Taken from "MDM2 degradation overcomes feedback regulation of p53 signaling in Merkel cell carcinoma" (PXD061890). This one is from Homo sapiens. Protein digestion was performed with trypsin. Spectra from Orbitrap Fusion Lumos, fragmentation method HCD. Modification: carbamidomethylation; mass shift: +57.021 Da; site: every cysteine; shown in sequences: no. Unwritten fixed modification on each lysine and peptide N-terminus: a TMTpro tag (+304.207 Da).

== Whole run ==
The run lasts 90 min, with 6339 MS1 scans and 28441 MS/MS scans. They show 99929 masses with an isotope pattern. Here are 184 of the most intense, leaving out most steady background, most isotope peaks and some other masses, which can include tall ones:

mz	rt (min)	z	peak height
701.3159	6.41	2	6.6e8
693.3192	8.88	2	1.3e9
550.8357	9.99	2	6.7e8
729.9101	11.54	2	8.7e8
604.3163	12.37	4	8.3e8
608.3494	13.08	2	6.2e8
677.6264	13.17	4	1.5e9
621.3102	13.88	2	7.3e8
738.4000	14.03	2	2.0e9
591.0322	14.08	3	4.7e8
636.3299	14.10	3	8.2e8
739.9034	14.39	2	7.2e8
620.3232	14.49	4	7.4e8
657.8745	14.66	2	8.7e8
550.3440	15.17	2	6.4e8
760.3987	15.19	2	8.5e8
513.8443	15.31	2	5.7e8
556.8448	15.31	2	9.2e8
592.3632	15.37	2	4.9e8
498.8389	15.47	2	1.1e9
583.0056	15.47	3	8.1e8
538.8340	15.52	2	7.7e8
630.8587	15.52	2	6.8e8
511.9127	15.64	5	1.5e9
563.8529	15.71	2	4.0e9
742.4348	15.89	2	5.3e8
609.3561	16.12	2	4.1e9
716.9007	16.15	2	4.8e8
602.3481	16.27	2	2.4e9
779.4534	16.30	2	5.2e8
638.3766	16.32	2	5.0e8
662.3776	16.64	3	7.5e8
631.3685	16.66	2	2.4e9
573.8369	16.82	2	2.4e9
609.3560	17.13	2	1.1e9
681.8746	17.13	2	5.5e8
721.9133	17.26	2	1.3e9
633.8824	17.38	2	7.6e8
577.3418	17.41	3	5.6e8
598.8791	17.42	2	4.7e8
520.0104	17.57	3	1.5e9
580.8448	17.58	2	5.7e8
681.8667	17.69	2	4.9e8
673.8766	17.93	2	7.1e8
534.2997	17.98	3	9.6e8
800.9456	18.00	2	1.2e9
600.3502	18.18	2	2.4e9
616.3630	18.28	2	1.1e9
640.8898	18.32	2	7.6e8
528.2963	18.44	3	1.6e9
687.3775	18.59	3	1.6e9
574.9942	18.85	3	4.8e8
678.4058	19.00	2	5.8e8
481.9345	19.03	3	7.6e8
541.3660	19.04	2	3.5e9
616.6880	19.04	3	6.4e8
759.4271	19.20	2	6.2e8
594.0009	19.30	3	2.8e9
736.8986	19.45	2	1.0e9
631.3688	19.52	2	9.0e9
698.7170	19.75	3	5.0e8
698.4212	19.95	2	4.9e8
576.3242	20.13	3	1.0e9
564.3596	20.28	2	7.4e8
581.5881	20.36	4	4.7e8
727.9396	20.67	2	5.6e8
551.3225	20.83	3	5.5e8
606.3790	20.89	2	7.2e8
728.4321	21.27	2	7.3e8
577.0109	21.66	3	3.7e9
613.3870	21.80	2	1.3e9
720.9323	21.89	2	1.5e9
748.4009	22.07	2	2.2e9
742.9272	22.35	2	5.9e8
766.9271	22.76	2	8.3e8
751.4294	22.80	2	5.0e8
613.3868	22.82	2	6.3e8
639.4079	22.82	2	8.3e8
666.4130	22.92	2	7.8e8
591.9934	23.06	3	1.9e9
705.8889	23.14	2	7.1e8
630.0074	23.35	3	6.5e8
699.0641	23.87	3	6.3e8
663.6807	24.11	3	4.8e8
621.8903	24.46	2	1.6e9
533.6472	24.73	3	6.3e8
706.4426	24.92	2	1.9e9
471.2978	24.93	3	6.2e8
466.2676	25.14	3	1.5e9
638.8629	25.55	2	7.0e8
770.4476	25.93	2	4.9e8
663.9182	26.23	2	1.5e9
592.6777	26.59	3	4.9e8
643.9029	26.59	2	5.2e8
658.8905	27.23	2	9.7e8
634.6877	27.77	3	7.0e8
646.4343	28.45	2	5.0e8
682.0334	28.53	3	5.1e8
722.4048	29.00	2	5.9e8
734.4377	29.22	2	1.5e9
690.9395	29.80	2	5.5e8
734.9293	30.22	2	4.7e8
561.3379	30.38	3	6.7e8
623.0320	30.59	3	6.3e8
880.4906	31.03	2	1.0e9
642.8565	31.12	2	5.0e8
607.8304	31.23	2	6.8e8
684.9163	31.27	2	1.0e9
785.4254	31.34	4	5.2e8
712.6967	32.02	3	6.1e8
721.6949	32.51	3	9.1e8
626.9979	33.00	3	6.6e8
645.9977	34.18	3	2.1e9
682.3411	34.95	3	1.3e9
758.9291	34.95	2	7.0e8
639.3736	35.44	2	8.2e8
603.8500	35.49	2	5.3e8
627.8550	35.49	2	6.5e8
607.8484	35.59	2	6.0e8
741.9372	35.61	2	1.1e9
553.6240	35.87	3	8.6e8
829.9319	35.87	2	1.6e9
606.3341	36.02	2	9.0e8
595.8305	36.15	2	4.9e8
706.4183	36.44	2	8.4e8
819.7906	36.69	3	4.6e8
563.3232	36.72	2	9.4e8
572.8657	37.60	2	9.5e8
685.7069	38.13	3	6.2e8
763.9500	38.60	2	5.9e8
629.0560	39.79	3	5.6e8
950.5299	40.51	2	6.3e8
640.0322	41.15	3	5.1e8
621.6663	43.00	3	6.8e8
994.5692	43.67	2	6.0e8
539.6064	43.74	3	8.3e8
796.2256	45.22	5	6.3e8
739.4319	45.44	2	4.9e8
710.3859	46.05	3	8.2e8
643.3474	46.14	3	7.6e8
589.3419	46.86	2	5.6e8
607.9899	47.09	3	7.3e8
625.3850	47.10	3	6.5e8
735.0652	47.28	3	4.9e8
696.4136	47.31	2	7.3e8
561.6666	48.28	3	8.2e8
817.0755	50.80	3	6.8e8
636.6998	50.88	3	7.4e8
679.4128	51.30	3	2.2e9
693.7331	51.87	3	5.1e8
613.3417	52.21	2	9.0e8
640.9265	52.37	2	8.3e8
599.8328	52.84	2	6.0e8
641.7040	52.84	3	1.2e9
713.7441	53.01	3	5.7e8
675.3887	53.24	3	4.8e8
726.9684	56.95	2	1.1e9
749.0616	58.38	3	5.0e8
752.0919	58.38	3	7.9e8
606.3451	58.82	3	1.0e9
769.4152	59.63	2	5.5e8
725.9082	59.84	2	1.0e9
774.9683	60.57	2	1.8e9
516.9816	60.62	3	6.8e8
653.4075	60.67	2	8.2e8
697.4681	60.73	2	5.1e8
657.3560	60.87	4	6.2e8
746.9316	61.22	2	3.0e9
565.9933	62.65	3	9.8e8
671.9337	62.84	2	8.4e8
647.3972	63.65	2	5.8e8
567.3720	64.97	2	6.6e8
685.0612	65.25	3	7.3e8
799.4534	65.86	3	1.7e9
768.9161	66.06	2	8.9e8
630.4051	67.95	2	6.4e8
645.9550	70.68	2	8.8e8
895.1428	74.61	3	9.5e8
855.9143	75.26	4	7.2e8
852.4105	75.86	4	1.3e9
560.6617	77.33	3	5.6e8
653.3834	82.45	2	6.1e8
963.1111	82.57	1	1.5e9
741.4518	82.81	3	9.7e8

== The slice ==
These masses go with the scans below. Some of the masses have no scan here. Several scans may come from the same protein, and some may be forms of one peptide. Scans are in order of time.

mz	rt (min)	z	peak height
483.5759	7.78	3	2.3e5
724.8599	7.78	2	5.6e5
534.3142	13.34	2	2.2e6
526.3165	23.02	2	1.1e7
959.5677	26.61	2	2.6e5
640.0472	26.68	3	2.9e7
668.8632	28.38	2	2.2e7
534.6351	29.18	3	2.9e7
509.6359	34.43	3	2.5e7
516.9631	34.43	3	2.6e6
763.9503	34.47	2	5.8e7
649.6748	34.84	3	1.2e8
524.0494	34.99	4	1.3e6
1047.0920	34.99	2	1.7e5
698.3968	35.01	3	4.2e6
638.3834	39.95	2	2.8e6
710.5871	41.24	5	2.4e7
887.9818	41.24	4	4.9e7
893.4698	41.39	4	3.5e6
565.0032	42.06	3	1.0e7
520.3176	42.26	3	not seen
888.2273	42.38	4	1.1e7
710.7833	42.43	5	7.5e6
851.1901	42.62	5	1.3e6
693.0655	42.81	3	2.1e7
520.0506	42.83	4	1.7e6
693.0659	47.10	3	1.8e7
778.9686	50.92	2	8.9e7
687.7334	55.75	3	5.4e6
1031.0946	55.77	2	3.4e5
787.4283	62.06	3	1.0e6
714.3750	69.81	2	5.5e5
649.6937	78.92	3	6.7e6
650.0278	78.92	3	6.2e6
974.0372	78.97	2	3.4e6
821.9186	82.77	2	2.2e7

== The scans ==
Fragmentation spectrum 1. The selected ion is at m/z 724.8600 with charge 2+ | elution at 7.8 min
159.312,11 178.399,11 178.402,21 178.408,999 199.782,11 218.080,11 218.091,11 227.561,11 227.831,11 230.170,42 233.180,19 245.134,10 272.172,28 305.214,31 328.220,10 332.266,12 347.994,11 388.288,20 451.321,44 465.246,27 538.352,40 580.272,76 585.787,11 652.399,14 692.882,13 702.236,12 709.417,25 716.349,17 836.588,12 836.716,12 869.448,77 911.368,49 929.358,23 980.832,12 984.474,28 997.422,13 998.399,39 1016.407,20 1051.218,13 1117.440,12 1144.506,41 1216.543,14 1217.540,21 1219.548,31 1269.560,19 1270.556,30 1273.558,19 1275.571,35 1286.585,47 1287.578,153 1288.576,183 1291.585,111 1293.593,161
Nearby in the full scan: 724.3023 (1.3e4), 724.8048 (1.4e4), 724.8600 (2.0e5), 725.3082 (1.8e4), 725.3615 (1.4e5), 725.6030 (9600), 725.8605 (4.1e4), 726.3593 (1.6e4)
What each peak is: 869.448 [y5] | 580.272 [b2] | 911.368 [b5] | 451.321 [y1] | 538.352 [y2] | 998.399 [b6] | 305.214 [tag ion] | 984.474 [y6] | 465.246 [b1] | 709.417 [y4] | 716.349 [parent-17^2] | 652.399 [y3]
Top hit: CDCGNSK
Confidence in the match: high, 99%
Competing matches: none found

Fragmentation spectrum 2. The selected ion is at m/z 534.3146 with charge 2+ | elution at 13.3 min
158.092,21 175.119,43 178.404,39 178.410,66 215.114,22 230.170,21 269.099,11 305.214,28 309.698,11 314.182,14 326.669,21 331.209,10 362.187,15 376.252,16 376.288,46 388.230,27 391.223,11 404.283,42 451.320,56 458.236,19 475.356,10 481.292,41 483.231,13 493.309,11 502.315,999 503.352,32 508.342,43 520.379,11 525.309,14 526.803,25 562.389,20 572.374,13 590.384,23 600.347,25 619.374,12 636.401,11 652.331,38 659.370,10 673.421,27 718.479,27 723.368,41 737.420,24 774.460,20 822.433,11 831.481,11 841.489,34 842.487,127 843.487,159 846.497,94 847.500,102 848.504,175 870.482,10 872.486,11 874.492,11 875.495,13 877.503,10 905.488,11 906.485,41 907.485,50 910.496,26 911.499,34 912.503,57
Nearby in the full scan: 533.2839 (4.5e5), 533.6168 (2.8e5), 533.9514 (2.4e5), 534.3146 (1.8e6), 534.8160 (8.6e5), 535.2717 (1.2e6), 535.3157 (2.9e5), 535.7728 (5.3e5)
What each peak is: 502.315 [parent-64^2] | 376.288 [a1] | 175.119 [y1] | 404.283 [b1] | 503.352 [b2] | 305.214 [tag ion] | 673.421 [b4-64] | 600.347 [y6-64] | 737.420 [b4] | 590.384 [b3] | 215.114 [y2-17] | 158.092 [y1-17] | 562.389 [a3] | 525.309 [parent-18^2] | 314.182 [y3-17] | 875.495 [b6-18] | 572.374 [b3-18] | 475.356 [a2] | 331.209 [y3]
Top hit: VVSM(ox)VGR
Confidence in the match: fairly high, 90%
Competing matches: none found

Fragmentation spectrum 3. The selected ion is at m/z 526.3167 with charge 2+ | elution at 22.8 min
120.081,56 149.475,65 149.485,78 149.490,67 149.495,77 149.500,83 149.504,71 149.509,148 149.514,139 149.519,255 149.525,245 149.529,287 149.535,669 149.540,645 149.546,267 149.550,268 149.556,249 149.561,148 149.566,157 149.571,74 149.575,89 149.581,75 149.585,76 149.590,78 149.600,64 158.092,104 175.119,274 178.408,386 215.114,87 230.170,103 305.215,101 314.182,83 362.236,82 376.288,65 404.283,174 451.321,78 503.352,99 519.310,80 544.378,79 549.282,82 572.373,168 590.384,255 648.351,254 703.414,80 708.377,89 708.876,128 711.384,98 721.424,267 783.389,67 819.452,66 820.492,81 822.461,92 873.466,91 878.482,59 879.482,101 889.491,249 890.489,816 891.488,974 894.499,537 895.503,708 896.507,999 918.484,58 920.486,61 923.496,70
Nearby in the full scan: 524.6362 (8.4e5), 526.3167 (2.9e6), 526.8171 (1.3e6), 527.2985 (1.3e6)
Compared with scan 2, the neutral mass is about 16.00 Da lighter. The peaks in common include scan 2's b1, b2, b3 and y1. Shifted by that mass: scan 2's b4 to 721.424.
What each peak is: 175.119 [y1] | 721.424 [b4] | 590.384 [b3] | 648.351 [y6] | 404.283 [b1] | 572.373 [b3-18] | 158.092 [y1-17] | 305.215 [tag ion] | 503.352 [b2] | 215.114 [y2-17] | 314.182 [y3-17] | 549.282 [y5] | 820.492 [b5] | 703.414 [b4-18] | 376.288 [a1]
Top hit: VVSMVGR
Confidence in the match: high, 99%
Competing matches: none found

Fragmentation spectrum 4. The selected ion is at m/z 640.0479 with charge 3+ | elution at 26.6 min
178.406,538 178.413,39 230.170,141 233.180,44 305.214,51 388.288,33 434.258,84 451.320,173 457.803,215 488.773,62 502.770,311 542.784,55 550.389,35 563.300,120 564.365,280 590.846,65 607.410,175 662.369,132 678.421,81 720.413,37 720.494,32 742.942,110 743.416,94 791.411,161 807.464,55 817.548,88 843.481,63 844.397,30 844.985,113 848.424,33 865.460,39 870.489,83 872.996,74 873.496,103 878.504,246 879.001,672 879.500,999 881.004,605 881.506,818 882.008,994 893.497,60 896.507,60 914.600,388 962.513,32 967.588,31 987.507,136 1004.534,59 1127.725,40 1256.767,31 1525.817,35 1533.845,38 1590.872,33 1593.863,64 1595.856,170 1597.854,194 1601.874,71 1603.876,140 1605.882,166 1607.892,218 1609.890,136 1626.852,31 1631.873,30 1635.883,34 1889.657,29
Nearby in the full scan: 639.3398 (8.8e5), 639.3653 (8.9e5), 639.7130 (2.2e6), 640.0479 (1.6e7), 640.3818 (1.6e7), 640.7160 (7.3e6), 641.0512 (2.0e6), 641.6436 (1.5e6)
What each peak is: 914.600 [y6] | 502.770 [b6^2] | 564.365 [y8^2] | 457.803 [y6^2] | 607.410 [y3] | 451.320 [y1] | 791.411 [b4] | 987.507 [b6-17] | 662.369 [b3] | 563.300 [b2] | 742.942 [y11^2] | 817.548 [y5] | 434.258 [b1] | 678.421 [y10^2] | 1004.534 [b6] | 542.784 [b7-17^2] | 305.214 [tag ion] | 1127.725 [y8] | 550.389 [y2] | 720.494 [y4] | 1256.767 [y9]
Top hit: EEVEGRPPIGVK
Confidence in the match: high, 99%
Competing matches: none found

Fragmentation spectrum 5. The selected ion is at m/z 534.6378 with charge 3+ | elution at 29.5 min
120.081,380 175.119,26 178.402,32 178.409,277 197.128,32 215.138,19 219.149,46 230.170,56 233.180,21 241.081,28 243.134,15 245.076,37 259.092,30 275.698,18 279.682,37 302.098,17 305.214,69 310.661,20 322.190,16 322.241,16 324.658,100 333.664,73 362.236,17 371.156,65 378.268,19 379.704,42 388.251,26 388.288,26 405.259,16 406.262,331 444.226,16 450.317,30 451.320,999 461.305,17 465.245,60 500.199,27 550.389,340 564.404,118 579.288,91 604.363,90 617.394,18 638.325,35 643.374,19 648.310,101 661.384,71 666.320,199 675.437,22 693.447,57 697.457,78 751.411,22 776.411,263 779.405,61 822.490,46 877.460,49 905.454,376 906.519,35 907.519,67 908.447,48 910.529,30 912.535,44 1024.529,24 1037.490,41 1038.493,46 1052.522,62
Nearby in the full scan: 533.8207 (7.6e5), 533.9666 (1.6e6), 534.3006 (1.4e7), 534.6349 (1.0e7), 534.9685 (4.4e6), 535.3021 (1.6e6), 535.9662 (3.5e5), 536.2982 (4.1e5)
What each peak is: 451.320 [y1] | 120.081 [immonium F] | 905.454 [b6] | 550.389 [y2] | 406.262 [b1] | 776.411 [b5] | 604.363 [b3] | 697.457 [y3] | 661.384 [b4] | 305.214 [tag ion] | 371.156 [internal-PTGD] | 1052.522 [b7] | 877.460 [a6] | 245.076 [internal-DE] | 500.199 [internal-PTGDE] | 1024.529 [a7] | 643.374 [b4-18] | 378.268 [a1] | 275.698 [y2^2] | 302.098 [internal-GDE]
Top hit: TPTGDEFVK
Confidence in the match: high, 99%
Competing matches: none found

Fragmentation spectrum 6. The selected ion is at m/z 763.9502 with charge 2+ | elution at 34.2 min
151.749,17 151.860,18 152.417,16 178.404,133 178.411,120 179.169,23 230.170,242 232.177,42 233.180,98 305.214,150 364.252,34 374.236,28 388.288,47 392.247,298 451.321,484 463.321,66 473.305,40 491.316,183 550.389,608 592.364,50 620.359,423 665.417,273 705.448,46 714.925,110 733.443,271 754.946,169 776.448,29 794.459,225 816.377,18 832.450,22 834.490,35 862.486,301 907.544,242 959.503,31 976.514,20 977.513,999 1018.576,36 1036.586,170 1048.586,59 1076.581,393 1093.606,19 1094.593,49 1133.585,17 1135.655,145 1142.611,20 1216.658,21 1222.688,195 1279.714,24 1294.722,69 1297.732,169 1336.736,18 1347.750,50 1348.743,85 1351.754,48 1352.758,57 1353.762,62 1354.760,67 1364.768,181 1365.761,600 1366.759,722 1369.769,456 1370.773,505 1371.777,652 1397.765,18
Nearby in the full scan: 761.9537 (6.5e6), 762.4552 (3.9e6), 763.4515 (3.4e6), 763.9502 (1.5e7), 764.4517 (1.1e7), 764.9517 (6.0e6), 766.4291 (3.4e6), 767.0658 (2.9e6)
What each peak is: 977.513 [b6] | 550.389 [y2] | 451.321 [y1] | 620.359 [b3] | 1076.581 [b7] | 862.486 [b5] | 392.247 [b1] | 665.417 [y3] | 733.443 [b4] | 907.544 [y5] | 794.459 [y4] | 491.316 [b2] | 1036.586 [y6] | 754.946 [parent-18^2] | 305.214 [tag ion] | 1135.655 [y7] | 463.321 [a2] | 1048.586 [a7] | 592.364 [a3] | 705.448 [a4] | 473.305 [b2-18] | 1018.576 [y6-18] | 834.490 [a5] | 364.252 [a1] | 959.503 [b6-18] | 776.448 [y4-18]
Top hit: SVELEDVK
Confidence in the match: high, 99%
Competing matches: none found

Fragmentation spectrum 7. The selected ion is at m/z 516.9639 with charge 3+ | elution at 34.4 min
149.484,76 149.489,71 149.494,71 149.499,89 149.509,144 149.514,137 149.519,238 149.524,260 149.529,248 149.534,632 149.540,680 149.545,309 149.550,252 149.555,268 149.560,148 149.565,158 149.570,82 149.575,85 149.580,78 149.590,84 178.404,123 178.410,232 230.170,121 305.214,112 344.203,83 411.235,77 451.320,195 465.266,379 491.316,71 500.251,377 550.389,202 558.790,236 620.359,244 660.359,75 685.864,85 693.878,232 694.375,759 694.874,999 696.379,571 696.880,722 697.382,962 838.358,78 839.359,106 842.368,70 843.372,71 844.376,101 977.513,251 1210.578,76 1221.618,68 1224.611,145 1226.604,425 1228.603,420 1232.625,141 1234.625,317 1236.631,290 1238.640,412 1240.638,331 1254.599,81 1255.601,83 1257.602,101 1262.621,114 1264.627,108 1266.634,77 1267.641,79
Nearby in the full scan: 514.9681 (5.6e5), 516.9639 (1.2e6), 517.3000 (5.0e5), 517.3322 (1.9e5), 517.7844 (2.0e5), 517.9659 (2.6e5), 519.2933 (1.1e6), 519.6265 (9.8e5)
What each peak is: 465.266 [y5^2] | 620.359 [b3] | 550.389 [y2] | 451.320 [y1] | 305.214 [tag ion] | 344.203 [y3^2] | 491.316 [b2]
Top hit: SVELEDVK + a sodium ion in place of a proton (+21.982 Da) (site open)
Confidence in the match: low, 40%
Competing matches: none found

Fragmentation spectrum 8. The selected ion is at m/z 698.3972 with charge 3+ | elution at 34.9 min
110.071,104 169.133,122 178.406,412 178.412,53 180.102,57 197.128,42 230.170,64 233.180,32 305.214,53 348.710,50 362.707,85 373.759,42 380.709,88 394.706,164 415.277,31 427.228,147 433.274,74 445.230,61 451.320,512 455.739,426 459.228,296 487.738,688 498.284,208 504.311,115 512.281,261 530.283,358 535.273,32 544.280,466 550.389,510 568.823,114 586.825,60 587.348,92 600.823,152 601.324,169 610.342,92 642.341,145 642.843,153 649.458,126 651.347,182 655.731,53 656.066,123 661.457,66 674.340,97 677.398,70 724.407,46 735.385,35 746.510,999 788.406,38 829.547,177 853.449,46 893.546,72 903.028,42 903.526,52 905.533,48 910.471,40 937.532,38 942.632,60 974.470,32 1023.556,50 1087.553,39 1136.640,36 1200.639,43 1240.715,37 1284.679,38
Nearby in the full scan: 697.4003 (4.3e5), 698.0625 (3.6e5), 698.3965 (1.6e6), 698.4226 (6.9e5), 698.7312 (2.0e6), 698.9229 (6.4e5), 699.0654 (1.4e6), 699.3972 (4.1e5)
What each peak is: 746.510 [y4] | 487.738 [b6^2] | 451.320 [y1] | 550.389 [y2] | 544.280 [b7^2] | 459.228 [b5^2] | 651.347 [b3] | 829.547 [y5-64] | 601.324 [b8^2+i] | 394.706 [b4^2] | 600.823 [b8^2] | 649.458 [y3] | 169.133 [internal-PV-28] | 504.311 [b2] | 110.071 [immonium H] | 674.340 [b9^2] | 587.348 [b3-64] | 433.274 [b1] | 893.546 [y5] | 942.632 [y6-64] | 305.214 [tag ion] | 1023.556 [b7-64] | 853.449 [b5-64] | 724.407 [b4-64] | 1200.639 [b8] | 373.759 [y4^2] | 197.128 [internal-PV] | 910.471 [b6-64] | 1087.553 [b7] | 788.406 [b4] | 1136.640 [b8-64] | 974.470 [b6] | 535.273 [b7-18^2]
Top hit: QAM(ox)HEGLLM(ox)PVVK
Confidence in the match: high, 99%
Competing matches: none found

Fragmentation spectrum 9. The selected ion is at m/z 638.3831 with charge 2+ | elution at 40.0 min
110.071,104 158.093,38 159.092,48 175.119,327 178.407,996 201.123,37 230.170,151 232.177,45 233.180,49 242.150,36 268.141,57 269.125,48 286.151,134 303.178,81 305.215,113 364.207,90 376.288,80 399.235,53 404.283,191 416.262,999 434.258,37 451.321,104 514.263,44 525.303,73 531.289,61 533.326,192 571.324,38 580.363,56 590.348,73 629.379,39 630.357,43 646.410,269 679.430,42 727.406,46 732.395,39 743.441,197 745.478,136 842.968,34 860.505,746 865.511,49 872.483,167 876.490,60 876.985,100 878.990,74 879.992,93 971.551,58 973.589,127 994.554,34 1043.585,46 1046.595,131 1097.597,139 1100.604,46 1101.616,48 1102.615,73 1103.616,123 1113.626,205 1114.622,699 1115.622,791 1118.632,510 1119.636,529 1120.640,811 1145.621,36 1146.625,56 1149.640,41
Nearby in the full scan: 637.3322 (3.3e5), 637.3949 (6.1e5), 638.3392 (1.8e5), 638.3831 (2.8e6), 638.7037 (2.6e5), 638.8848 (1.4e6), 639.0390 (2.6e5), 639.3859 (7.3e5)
What each peak is: 416.262 [y3] | 860.505 [b5] | 175.119 [y1] | 646.410 [b3] | 743.441 [y6] | 533.326 [b2] | 404.283 [b1] | 872.483 [y7] | 745.478 [b4] | 286.151 [y2-17] | 973.589 [b6] | 305.215 [tag ion] | 303.178 [y2] | 376.288 [a1] | 531.289 [y4] | 399.235 [y3-17] | 514.263 [y4-17] | 630.357 [y5] | 629.379 [parent-18^2] | 158.093 [y1-17]
Top hit: VELVDIQR
Confidence in the match: high, 99%
Competing matches: none found

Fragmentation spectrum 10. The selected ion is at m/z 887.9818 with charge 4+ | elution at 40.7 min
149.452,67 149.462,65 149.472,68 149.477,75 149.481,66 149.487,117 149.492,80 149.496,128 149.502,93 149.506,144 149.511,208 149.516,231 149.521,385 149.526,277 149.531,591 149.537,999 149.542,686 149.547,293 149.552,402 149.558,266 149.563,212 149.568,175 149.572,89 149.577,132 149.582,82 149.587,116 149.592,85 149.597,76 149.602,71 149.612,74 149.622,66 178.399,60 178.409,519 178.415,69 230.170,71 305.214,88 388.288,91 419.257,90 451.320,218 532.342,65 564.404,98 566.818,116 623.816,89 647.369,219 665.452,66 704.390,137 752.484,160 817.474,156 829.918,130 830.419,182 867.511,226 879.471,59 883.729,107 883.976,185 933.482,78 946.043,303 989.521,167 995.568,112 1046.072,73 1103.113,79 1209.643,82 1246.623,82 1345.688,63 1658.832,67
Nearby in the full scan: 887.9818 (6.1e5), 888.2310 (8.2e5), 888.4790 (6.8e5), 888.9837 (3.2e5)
What each peak is: 946.043 [b12^2] | 867.511 [y5] | 647.369 [b3] | 451.320 [y1] | 883.976 [parent-17^4+i] | 830.419 [y12^2+i] | 989.521 [b7] | 752.484 [y4] | 817.474 [b5] | 704.390 [b4] | 829.918 [y12^2] | 566.818 [y7^2] | 995.568 [y6] | 883.729 [parent-17^4] | 564.404 [y2] | 419.257 [b1] | 305.214 [tag ion] | 1246.623 [b9] | 1046.072 [y13^2] | 1658.832 [y12] | 665.452 [y3] | 532.342 [b2] | 1345.688 [b10]
Top hit: NIDGIGDQEVIKPENGEHQDSTLK
Confidence in the match: high, 99%
Competing matches: none found

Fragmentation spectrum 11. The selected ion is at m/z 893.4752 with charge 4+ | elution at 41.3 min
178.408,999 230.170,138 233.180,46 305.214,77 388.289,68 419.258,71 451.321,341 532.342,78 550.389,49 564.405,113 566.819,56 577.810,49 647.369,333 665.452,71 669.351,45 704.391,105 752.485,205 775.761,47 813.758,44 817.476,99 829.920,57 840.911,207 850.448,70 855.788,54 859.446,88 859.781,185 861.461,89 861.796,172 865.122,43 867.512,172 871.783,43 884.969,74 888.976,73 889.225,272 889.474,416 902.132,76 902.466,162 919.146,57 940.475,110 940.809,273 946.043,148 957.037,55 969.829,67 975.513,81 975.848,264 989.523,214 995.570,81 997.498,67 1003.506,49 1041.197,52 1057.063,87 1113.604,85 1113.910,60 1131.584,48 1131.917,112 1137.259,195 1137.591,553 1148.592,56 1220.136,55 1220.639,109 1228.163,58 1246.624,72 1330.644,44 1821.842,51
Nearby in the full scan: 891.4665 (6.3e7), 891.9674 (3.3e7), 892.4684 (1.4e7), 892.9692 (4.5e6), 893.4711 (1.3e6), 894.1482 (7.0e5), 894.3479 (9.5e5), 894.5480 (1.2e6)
Compared with scan 10, this peptide measures about 21.97 Da heavier. Recurring here: scan 10's b12^2, y1, y2, y3, y4, y5, y6 and y7^2. Shifted by that mass, divided by the ion's charge: that scan's y12^2 to 840.911, y13^2 to 1057.063.
What each peak is: 889.474 [parent-17^4+i] | 451.321 [y1] | 647.369 [b3] | 940.809 [b20^3+i] | 889.225 [parent-17^4] | 975.848 [y21^3+i] | 989.523 [b7] | 840.911 [y12^2] | 752.485 [y4] | 859.781 [b18^3+i] | 861.796 [y17^3+i] | 867.512 [y5] | 902.466 [b19^3+i] | 946.043 [b12^2] | 564.405 [y2] | 940.475 [b20^3] | 1220.639 [b17^2+i] | 704.391 [b4] | 817.476 [b5] | 861.461 [y17^3] | 859.446 [b18^3] | 1057.063 [y13^2] | 1113.604 [y14^2] | 995.570 [y6] | 975.513 [y21^3] | 532.342 [b2] | 305.214 [tag ion] | 902.132 [b19^3] | 888.976 [parent-18^4] | 1246.624 [b9] | 419.258 [b1] | 665.452 [y3] | 566.819 [y7^2] | 1220.136 [b17^2] | 775.761 [y15^3]
Top hit: NIDGIGDQEVIKPENGEHQDSTLK + a sodium ion in place of a proton (+21.982 Da) (site open)
Confidence in the match: fairly high, 90%
Competing matches: none found

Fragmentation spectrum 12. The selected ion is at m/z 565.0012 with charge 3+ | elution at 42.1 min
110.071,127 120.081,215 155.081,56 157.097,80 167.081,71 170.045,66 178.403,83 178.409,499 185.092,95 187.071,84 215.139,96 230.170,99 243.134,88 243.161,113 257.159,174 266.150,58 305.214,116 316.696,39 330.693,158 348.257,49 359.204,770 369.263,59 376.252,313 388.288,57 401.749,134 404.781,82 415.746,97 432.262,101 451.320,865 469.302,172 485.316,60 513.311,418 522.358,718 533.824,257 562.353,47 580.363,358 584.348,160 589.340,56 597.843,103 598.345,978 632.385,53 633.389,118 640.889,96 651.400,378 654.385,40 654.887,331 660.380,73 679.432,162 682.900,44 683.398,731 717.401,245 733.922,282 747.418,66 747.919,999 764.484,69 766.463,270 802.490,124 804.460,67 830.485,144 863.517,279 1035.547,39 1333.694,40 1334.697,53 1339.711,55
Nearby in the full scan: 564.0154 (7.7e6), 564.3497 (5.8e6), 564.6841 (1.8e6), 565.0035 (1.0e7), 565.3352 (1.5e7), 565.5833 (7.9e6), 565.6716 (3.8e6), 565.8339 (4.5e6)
What each peak is: 451.320 [y1] | 359.204 [b4^2] | 513.311 [b2] | 580.363 [y2] | 376.252 [b1] | 863.517 [y5] | 766.463 [y4] | 717.401 [b4] | 120.081 [immonium F] | 257.159 [b2^2] | 679.432 [y3] | 330.693 [b3^2] | 830.485 [b5] | 110.071 [immonium H] | 802.490 [a5] | 305.214 [tag ion] | 432.262 [y5^2] | 415.746 [b5^2] | 660.380 [b3] | 485.316 [a2] | 632.385 [a3] | 348.257 [a1] | 562.353 [y2-18]
Top hit: AHFGLPSVEK
Confidence in the match: high, 99%
Competing matches: none found

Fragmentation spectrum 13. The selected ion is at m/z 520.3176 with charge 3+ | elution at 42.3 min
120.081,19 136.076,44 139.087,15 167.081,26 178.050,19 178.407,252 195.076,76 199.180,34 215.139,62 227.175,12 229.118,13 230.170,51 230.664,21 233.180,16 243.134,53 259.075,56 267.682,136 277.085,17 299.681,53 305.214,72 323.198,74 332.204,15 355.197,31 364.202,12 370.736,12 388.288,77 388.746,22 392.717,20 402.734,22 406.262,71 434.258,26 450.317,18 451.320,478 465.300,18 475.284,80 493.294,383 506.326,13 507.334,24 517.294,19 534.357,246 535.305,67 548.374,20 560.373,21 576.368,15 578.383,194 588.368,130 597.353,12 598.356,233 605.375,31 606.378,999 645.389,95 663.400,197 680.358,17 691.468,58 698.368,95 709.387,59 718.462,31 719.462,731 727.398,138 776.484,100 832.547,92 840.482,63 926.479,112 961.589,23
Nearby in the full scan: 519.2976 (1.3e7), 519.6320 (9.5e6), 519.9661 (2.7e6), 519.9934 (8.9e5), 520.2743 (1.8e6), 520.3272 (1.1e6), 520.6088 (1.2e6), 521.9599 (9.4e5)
What each peak is: 606.378 [b3] | 719.462 [b4] | 451.320 [y1] | 493.294 [b2] | 534.357 [y2-64] | 598.356 [y2] | 663.400 [y3-64] | 578.383 [a3] | 727.398 [y3] | 267.682 [y2-64^2] | 588.368 [b3-18] | 776.484 [y4-64] | 832.547 [b5] | 475.284 [b2-18] | 305.214 [tag ion] | 406.262 [b1] | 840.482 [y4] | 215.139 [internal-LE-28] | 709.387 [y3-18] | 691.468 [a4] | 259.075 [internal-EM(ox)-18] | 299.681 [y2^2] | 243.134 [internal-LE] | 199.180 [internal-II-28] | 355.197 [y3-18^2] | 961.589 [b6] | 465.300 [a2] | 277.085 [internal-EM(ox)] | 332.204 [y3-64^2] | 364.202 [y3^2] | 227.175 [internal-II]
Top hit: TSIILEM(ox)K
Confidence in the match: high, 99%
Competing matches: none found

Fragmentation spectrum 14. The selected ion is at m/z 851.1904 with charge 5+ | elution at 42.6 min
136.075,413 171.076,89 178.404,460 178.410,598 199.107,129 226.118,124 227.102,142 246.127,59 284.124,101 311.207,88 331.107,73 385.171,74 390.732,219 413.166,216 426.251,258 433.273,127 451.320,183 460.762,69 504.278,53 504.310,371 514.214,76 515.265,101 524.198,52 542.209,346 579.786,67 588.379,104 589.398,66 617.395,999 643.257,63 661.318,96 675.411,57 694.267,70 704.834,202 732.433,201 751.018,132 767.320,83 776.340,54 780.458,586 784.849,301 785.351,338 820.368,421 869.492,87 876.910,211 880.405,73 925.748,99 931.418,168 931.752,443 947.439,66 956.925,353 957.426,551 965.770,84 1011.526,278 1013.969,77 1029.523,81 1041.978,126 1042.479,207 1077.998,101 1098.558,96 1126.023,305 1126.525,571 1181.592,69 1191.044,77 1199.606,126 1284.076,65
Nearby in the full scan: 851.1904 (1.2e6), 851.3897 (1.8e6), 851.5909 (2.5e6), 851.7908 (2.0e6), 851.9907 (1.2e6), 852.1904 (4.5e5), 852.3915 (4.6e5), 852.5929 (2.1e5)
What each peak is: 617.395 [b3] | 780.458 [b4] | 1126.525 [y17^2+i] | 957.426 [y13^2+i] | 931.752 [y22^3+i] | 820.368 [y11^2] | 136.075 [immonium Y] | 504.310 [b2] | 956.925 [y13^2] | 542.209 [internal-PEGEE] | 785.351 [y10^2+i] | 1126.023 [y17^2] | 784.849 [y10^2] | 1011.526 [b6] | 413.166 [internal-PEGE] | 876.910 [y12^2] | 1042.479 [y15^2+i] | 704.834 [y9^2] | 732.433 [y4] | 451.320 [y1] | 931.418 [y22^3] | 227.102 [internal-PE] | 751.018 [y17^3] | 199.107 [internal-TP] | 433.273 [b1] | 1199.606 [b8] | 1041.978 [y15^2] | 226.118 [internal-PAG] | 588.379 [y2] | 284.124 [internal-PEG] | 515.265 [y6^2] | 661.318 [y8^2] | 1098.558 [b7] | 869.492 [y5] | 1029.523 [y6] | 385.171 [internal-TPEG] | 1181.592 [b8-18] | 579.786 [y7^2] | 589.398 [a3] | 675.411 [y3] | 776.340 [y10-17^2]
Top hit: QALYACSTCTPEGEEPAGICLACSYECHGSHK
Confidence in the match: high, 99%
Competing matches: none found

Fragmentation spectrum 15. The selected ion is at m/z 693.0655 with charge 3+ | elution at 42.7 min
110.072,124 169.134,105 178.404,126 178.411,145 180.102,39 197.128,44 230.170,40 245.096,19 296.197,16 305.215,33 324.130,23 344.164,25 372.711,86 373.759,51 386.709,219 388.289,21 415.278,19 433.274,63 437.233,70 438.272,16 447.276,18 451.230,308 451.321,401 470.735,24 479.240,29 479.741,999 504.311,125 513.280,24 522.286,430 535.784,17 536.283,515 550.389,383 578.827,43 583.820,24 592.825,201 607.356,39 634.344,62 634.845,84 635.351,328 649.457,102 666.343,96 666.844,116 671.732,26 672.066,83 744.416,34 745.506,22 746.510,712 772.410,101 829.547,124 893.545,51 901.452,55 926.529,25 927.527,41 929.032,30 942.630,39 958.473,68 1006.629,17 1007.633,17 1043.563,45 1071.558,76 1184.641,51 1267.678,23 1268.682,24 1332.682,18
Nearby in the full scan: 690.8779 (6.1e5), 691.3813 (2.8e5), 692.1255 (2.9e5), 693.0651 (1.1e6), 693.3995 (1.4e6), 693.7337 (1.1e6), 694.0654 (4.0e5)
Relative to scan 8, the neutral mass is about 16.00 Da lighter. Recurring here: that scan's b1, b2, y1, y2, y3, y4, y4^2 and y5. Moved by the same mass, divided by the ion's charge: scan 8's b3 to 635.351, b4 to 772.410, b4^2 to 386.709, b5^2 to 451.230, b6 to 958.473.
What each peak is: 479.741 [b6^2] | 746.510 [y4] | 536.283 [b7^2] | 451.321 [y1] | 550.389 [y2] | 635.351 [b3] | 451.230 [b5^2] | 386.709 [b4^2] | 592.825 [b8^2] | 504.311 [b2] | 829.547 [y5-64] | 110.072 [immonium H] | 666.844 [b9^2+i] | 169.134 [internal-PV-28] | 649.457 [y3] | 772.410 [b4] | 666.343 [b9^2] | 1071.558 [b7] | 958.473 [b6] | 433.274 [b1] | 901.452 [b5] | 893.545 [y5] | 1184.641 [b8] | 373.759 [y4^2] | 1043.563 [a7] | 197.128 [internal-PV] | 942.630 [y6-64] | 607.356 [a3] | 744.416 [a4] | 305.215 [tag ion] | 671.732 [parent-64^3] | 344.164 [internal-M(ox)PV] | 1268.682 [b9-64+i] | 583.820 [b8-18^2] | 470.735 [b6-18^2] | 1267.678 [b9-64] | 324.130 [internal-HEG] | 415.278 [y5-64^2] | 245.096 [internal-M(ox)P] | 447.276 [y5^2] | 1007.633 [y6+i] | 1006.629 [y6] | 296.197 [internal-PVV]
Top hit: QAMHEGLLM(ox)PVVK
Confidence in the match: high, 99%
Competing matches: none found

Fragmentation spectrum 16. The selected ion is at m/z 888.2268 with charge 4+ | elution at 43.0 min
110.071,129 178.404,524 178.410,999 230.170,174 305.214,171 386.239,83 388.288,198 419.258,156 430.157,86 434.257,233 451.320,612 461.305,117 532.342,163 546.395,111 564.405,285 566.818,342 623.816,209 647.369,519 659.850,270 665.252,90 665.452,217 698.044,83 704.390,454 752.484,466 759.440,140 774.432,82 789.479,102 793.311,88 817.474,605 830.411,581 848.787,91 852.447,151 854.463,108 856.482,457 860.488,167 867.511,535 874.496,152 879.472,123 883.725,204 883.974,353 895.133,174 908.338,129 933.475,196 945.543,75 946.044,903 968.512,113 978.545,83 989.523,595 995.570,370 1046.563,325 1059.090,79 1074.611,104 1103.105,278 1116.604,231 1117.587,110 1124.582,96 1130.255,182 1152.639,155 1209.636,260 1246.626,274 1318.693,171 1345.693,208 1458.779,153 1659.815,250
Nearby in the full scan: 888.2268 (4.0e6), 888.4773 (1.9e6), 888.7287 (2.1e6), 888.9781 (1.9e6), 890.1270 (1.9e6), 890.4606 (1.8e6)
Relative to scan 10, the neutral mass is about 0.98 Da heavier. The peaks in common include that scan's b12^2, y1, y2, y3, y4, y5, y6 and y7^2. Shifted by that mass, divided by the ion's charge: scan 10's y12 to 1659.815, y12^2 to 830.411, y13^2 to 1046.563.
What each peak is: 946.044 [b12^2] | 451.320 [y1] | 817.474 [b5] | 989.523 [b7] | 830.411 [y12^2] | 867.511 [y5] | 647.369 [b3] | 752.484 [y4] | 856.482 [b6-18] | 704.390 [b4] | 995.570 [y6] | 883.974 [parent-17^4] | 566.818 [y7^2] | 1046.563 [y13^2] | 564.405 [y2] | 1103.105 [y14^2] | 1246.626 [b9] | 659.850 [y9^2] | 1209.636 [b17^2] | 1659.815 [y12] | 434.257 [y5^2] | 1116.604 [b15^2] | 665.452 [y3] | 1345.693 [b10] | 883.725 [parent-18^4] | 933.475 [b20^3] | 895.133 [b19^3] | 305.214 [tag ion] | 1318.693 [y9] | 532.342 [b2] | 419.258 [b1] | 1152.639 [y15^2] | 1458.779 [b11] | 874.496 [b6] | 852.447 [b18^3] | 110.071 [immonium H] | 968.512 [y21^3] | 546.395 [y2-18] | 1117.587 [b8] | 854.463 [y17^3] | 789.479 [a5] | 665.252 [internal-PEN(deam)GEH] | 430.157 [internal-GDQE] | 698.044 [y13^3] | 978.545 [y6-17] | 774.432 [internal-KPEN(deam)] | 1059.090 [b14^2]
Top hit: NIDGIGDQEVIKPEN(deam)GEHQDSTLK
Confidence in the match: high, 98%
Competing matches: none found

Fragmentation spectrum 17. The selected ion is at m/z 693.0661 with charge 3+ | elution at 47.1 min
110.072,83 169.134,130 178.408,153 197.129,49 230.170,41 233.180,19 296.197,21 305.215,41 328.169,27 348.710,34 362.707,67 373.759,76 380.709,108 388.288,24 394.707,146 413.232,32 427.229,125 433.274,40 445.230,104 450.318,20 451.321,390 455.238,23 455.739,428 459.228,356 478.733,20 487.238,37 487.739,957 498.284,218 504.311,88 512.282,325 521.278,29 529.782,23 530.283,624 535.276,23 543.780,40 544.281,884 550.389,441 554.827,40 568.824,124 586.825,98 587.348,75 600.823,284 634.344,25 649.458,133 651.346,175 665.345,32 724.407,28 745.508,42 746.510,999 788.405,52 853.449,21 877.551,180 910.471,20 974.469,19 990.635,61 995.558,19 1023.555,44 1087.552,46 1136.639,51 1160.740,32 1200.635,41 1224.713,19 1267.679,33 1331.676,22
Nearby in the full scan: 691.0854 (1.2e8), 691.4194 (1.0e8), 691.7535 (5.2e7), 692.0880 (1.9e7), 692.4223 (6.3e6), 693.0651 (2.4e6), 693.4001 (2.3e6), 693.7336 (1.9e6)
The same precursor as scan 15, but 4 min later. A modification may sit on another residue here, which would move the fragments between the two sites. Recurring here: that scan's b1, b2, y1, y2, y3, y4 and y4^2.
What each peak is: 746.510 [y4] | 487.739 [b6^2] | 544.281 [b7^2] | 550.389 [y2] | 451.321 [y1] | 459.228 [b5^2] | 600.823 [b8^2] | 877.551 [y5] | 651.346 [b3] | 394.707 [b4^2] | 649.458 [y3] | 169.134 [internal-PV-28] | 504.311 [b2] | 110.072 [immonium H] | 373.759 [y4^2] | 587.348 [b3-64] | 990.635 [y6] | 788.405 [b4] | 1136.639 [b8-64] | 197.129 [internal-PV] | 1087.552 [b7] | 1023.555 [b7-64] | 1200.635 [b8] | 305.215 [tag ion] | 433.274 [b1] | 1267.679 [b9-64] | 1160.740 [y8] | 724.407 [b4-64] | 328.169 [internal-MPV] | 535.276 [b7-18^2] | 1331.676 [b9] | 296.197 [internal-PVV] | 853.449 [b5-64] | 910.471 [b6-64] | 478.733 [b6-18^2] | 974.469 [b6]
Top hit: QAM(ox)HEGLLMPVVK
Confidence in the match: high, 99%
Competing matches: none found

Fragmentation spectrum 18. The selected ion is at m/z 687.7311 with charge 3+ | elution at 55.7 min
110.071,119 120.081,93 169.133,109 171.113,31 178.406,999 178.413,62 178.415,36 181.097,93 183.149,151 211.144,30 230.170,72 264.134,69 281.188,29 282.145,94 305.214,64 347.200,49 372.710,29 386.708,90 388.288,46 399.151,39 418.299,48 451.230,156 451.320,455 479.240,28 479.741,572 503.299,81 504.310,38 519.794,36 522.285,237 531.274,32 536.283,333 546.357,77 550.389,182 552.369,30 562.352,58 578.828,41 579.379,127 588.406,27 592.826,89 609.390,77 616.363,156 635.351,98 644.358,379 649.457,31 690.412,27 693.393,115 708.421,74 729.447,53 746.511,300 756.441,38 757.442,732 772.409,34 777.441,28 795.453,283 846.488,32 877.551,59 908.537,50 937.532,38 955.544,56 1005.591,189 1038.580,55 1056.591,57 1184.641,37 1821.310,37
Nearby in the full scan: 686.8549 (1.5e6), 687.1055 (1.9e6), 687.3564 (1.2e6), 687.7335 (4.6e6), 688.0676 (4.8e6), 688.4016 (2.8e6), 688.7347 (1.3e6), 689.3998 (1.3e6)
Against scan 15, this peptide measures about 16.00 Da lighter. Recurring here: that scan's b6^2, b7^2, b8, b8^2, y1, y2, y3 and y4. Shifted by that mass: that scan's y5 to 877.551.
What each peak is: 479.741 [b6^2] | 451.320 [y1] | 536.283 [b7^2] | 746.511 [y4] | 550.389 [y2] | 451.230 [b5^2] | 110.071 [immonium H] | 635.351 [b3] | 386.708 [b4^2] | 592.826 [b8^2] | 305.214 [tag ion] | 877.551 [y5] | 504.310 [b2] | 1184.641 [b8] | 772.409 [b4] | 649.457 [y3]
Top hit: QAMHEGLLMPVVK
Confidence in the match: high, 99%
Competing matches: none found

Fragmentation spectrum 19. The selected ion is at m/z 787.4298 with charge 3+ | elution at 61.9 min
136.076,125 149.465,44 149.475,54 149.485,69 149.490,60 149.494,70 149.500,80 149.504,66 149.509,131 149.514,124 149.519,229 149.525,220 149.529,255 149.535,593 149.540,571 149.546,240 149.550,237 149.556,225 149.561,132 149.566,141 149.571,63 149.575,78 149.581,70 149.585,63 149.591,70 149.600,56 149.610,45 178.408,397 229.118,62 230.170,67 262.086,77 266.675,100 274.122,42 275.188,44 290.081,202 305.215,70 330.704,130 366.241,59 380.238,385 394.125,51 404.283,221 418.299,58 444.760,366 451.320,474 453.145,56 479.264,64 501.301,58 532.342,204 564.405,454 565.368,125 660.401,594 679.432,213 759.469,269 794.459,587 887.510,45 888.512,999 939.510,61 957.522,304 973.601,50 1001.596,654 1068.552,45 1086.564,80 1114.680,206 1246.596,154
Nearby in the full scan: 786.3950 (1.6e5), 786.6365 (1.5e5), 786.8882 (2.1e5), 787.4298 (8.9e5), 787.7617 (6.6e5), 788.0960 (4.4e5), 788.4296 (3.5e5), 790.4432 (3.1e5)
What each peak is: 888.512 [b5] | 1001.596 [b6] | 660.401 [b3] | 794.459 [y4] | 451.320 [y1] | 564.405 [y2] | 957.522 [y5] | 759.469 [b4] | 404.283 [b1] | 679.432 [y3] | 1114.680 [b7] | 532.342 [b2] | 290.081 [internal-CE] | 1246.596 [y7] | 136.076 [immonium Y] | 1086.564 [y6] | 262.086 [internal-CE-28] | 305.215 [tag ion] | 479.264 [y5^2] | 229.118 [internal-VE] | 939.510 [y5-18] | 453.145 [internal-CEY] | 394.125 [internal-YN(deam)D] | 973.601 [a6] | 1068.552 [y6-18] | 274.122 [internal-IC]
Top hit: VQQVELICEYN(deam)DLK
Confidence in the match: high, 99%
Competing matches: none found

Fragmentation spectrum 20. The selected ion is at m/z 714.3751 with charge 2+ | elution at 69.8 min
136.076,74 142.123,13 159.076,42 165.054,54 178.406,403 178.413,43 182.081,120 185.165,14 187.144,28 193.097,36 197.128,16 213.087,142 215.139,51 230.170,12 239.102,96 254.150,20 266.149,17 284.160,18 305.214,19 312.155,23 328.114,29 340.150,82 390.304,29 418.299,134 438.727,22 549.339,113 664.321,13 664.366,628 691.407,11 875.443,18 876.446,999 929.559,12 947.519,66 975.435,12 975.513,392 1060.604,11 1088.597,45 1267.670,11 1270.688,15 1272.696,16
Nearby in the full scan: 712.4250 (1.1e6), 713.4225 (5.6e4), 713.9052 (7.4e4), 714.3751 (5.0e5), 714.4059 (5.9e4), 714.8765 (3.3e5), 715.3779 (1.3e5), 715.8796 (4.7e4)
What each peak is: 876.446 [b5] | 664.366 [b3] | 975.513 [b6] | 213.087 [internal-DP] | 418.299 [b1] | 182.081 [y1] | 549.339 [b2] | 239.102 [y2] | 340.150 [y3] | 136.076 [immonium Y] | 947.519 [a6] | 215.139 [internal-IT] | 1088.597 [b7] | 159.076 [internal-TG] | 328.114 [internal-DPD] | 390.304 [a1] | 187.144 [internal-IT-28] | 312.155 [internal-PDV] | 305.214 [tag ion] | 197.128 [internal-IT-18] | 1060.604 [a7]
Top hit: IMDPDVITGY
Confidence in the match: high, 99%
Competing matches: none found

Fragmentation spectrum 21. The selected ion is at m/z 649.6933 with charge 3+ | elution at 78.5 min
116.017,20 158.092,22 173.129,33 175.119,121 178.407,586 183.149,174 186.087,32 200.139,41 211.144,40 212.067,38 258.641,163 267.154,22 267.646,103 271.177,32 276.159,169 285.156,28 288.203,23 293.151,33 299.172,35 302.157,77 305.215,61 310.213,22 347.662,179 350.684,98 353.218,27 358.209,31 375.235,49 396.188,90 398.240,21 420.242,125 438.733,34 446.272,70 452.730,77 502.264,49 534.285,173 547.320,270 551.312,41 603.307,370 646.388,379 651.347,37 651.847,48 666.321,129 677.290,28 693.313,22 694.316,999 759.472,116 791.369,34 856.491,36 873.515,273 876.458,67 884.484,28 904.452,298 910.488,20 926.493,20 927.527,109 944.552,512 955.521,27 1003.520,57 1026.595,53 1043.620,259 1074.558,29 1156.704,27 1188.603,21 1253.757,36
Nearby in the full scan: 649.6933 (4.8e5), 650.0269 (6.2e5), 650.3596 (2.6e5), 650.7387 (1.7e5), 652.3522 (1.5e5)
What each peak is: 694.316 [b3] | 944.552 [y9] | 646.388 [y6] | 904.452 [b5] | 873.515 [y8] | 547.320 [y5] | 1043.620 [y10] | 183.149 [internal-PL-28] | 534.285 [b2] | 666.321 [a3] | 420.242 [b1] | 175.119 [y1] | 759.472 [y7] | 927.527 [y9-17] | 446.272 [y4] | 876.458 [a5] | 305.215 [tag ion] | 1003.520 [b6] | 1026.595 [y10-17] | 375.235 [y3] | 211.144 [internal-PL] | 856.491 [y8-17] | 1253.757 [y12] | 299.172 [internal-ANL] | 791.369 [b4] | 186.087 [internal-AN] | 271.177 [y2-17] | 358.209 [y3-17] | 1074.558 [b7] | 285.156 [internal-VAN] | 677.290 [b3-17] | 1156.704 [y11] | 288.203 [y2] | 158.092 [y1-17] | 310.213 [internal-PLV] | 1188.603 [b8] | 398.240 [internal-LVAN]
Top hit: DNCPLVANLVTASLR
Confidence in the match: high, 99%
Competing matches: none found

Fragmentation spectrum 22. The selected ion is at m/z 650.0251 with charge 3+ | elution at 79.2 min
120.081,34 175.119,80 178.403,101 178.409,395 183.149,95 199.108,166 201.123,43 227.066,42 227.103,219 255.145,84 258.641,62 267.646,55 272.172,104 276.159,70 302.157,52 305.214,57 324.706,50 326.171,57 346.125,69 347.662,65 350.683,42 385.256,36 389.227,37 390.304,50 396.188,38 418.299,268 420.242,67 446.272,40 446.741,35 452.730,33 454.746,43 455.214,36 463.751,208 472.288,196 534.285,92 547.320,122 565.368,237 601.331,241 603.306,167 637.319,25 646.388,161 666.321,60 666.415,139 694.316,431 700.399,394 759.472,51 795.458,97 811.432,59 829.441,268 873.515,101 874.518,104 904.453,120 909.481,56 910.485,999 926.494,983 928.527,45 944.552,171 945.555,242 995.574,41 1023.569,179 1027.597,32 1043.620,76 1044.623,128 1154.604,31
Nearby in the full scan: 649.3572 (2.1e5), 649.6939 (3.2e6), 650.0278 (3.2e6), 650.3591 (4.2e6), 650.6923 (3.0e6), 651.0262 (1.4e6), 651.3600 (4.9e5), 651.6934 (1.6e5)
What each peak is: 694.316 [b3] | 945.555 [y9+i] | 944.552 [y9] | 646.388 [y6] | 1044.623 [y10+i] | 547.320 [y5] | 904.453 [b5] | 874.518 [y8+i] | 873.515 [y8] | 534.285 [b2] | 175.119 [y1] | 1043.620 [y10] | 420.242 [b1] | 666.321 [a3] | 305.214 [tag ion] | 759.472 [y7] | 446.272 [y4]
Top hit: DNCPLVANLVTASLR with an M+1 precursor
Confidence in the match: fairly high, 90%
Competing matches: none found

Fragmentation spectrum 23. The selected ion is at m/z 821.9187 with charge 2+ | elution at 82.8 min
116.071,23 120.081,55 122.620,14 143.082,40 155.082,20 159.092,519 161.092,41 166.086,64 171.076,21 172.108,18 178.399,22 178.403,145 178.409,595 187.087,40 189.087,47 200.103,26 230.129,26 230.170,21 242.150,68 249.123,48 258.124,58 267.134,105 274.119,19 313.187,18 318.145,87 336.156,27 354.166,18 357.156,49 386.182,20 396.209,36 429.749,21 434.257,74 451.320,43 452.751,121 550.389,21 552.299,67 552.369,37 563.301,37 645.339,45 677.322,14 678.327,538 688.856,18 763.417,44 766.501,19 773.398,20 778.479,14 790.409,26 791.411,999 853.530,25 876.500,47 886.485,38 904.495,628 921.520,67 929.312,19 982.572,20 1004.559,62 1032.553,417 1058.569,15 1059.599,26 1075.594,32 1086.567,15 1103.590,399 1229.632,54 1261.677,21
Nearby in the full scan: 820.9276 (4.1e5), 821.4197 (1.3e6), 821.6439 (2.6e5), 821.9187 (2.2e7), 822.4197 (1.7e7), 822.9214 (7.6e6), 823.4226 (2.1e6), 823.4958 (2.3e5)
What each peak is: 791.411 [b4] | 904.495 [b5] | 678.327 [b3] | 159.092 [immonium W] | 1032.553 [b6] | 1103.590 [b7] | 267.134 [y2] | 434.257 [b1] | 242.150 [internal-LQ] | 166.086 [y1] | 1004.559 [a6] | 258.124 [internal-AW] | 120.081 [immonium F] | 249.123 [y2-18] | 189.087 [internal-ST] | 876.500 [a5] | 763.417 [a4] | 161.092 [internal-ST-28] | 886.485 [b5-18] | 563.301 [b2] | 1075.594 [a7] | 336.156 [y3-18] | 230.129 [internal-AW-28] | 200.103 [internal-QA] | 171.076 [internal-ST-18] | 386.182 [internal-QAW] | 773.398 [b4-18] | 274.119 [internal-WS] | 172.108 [internal-QA-28] | 313.187 [internal-LQA] | 354.166 [y3] | 1086.567 [b7-17]
Top hit: EEDLLQAWSTF
Confidence in the match: high, 99%
Competing matches: none found

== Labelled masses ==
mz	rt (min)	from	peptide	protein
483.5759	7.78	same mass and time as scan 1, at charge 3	CDCGNSK	UBR7
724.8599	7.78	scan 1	CDCGNSK	UBR7
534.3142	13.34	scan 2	VVSM(ox)VGR	POLD1
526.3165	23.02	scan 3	VVSMVGR	POLD1
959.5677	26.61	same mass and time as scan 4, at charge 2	EEVEGRPPIGVK	AP1M2
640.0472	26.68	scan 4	EEVEGRPPIGVK	AP1M2
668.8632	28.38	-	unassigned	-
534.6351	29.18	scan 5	TPTGDEFVK	POLD1
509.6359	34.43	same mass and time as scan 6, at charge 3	SVELEDVK	AP1M2 (or a close relative)
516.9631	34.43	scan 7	SVELEDVK with a sodium ion in place of a proton (+21.982 Da); the site is not settled (only a guess)	AP1M2 (or a close relative), if the peptide is right
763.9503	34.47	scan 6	SVELEDVK	AP1M2 (or a close relative)
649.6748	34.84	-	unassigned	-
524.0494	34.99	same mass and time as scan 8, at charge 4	QAM(ox)HEGLLM(ox)PVVK	POLD1
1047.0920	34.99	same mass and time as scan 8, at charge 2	QAM(ox)HEGLLM(ox)PVVK	POLD1
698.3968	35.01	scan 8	QAM(ox)HEGLLM(ox)PVVK	POLD1
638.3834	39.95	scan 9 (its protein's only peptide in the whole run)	VELVDIQR	SH2B2 (rests on one peptide)
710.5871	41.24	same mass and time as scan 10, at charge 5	NIDGIGDQEVIKPENGEHQDSTLK	UBR7
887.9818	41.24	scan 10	NIDGIGDQEVIKPENGEHQDSTLK	UBR7
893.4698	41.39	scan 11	NIDGIGDQEVIKPENGEHQDSTLK with a sodium ion in place of a proton (+21.982 Da) (unlocalised)	UBR7
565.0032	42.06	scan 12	AHFGLPSVEK	AP1M2
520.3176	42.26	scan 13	TSIILEM(ox)K	SH3BP4
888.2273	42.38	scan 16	NIDGIGDQEVIKPEN(deam)GEHQDSTLK	UBR7
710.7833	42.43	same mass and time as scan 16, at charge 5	NIDGIGDQEVIKPEN(deam)GEHQDSTLK	UBR7
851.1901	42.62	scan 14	QALYACSTCTPEGEEPAGICLACSYECHGSHK	UBR7
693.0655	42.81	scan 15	QAMHEGLLM(ox)PVVK	POLD1
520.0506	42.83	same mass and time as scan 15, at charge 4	QAMHEGLLM(ox)PVVK	POLD1
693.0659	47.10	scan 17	QAM(ox)HEGLLMPVVK	POLD1
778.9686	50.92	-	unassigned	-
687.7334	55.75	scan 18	QAMHEGLLMPVVK	POLD1
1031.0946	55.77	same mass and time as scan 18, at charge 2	QAMHEGLLMPVVK	POLD1
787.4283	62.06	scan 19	VQQVELICEYN(deam)DLK	UBR7
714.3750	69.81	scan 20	IMDPDVITGY	POLD1
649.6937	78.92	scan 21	DNCPLVANLVTASLR	POLD1
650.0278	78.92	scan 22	DNCPLVANLVTASLR with an M+1 precursor	POLD1
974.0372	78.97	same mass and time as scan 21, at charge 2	DNCPLVANLVTASLR	POLD1
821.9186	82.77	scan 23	EEDLLQAWSTF	POLD1

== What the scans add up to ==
- Scans 1, 10, 11, 14, 16 and 19: 4 peptides of Putative E3 ubiquitin-protein ligase UBR7 (UBR7, Q8N806). These scans cover residues 56-87, 99-105, 214-237 and 367-380 of its 425 residues.
- Scans 2, 3, 5, 8, 15, 17, 18, 20, 21, 22 and 23: 6 peptides of DNA polymerase delta catalytic subunit (POLD1, P28340). These scans cover residues 374-384, 387-396, 448-454, 562-574, 640-648 and 835-849 of its 1107 residues.
- Scans 4, 6 and 12: 3 peptides of AP-1 complex subunit mu-2 (AP1M2, Q9Y6Q5). These scans cover residues 230-237 and 358-379 of its 423 residues. 1 of the peptides could also come from a close relative. Scan 7 may belong here too.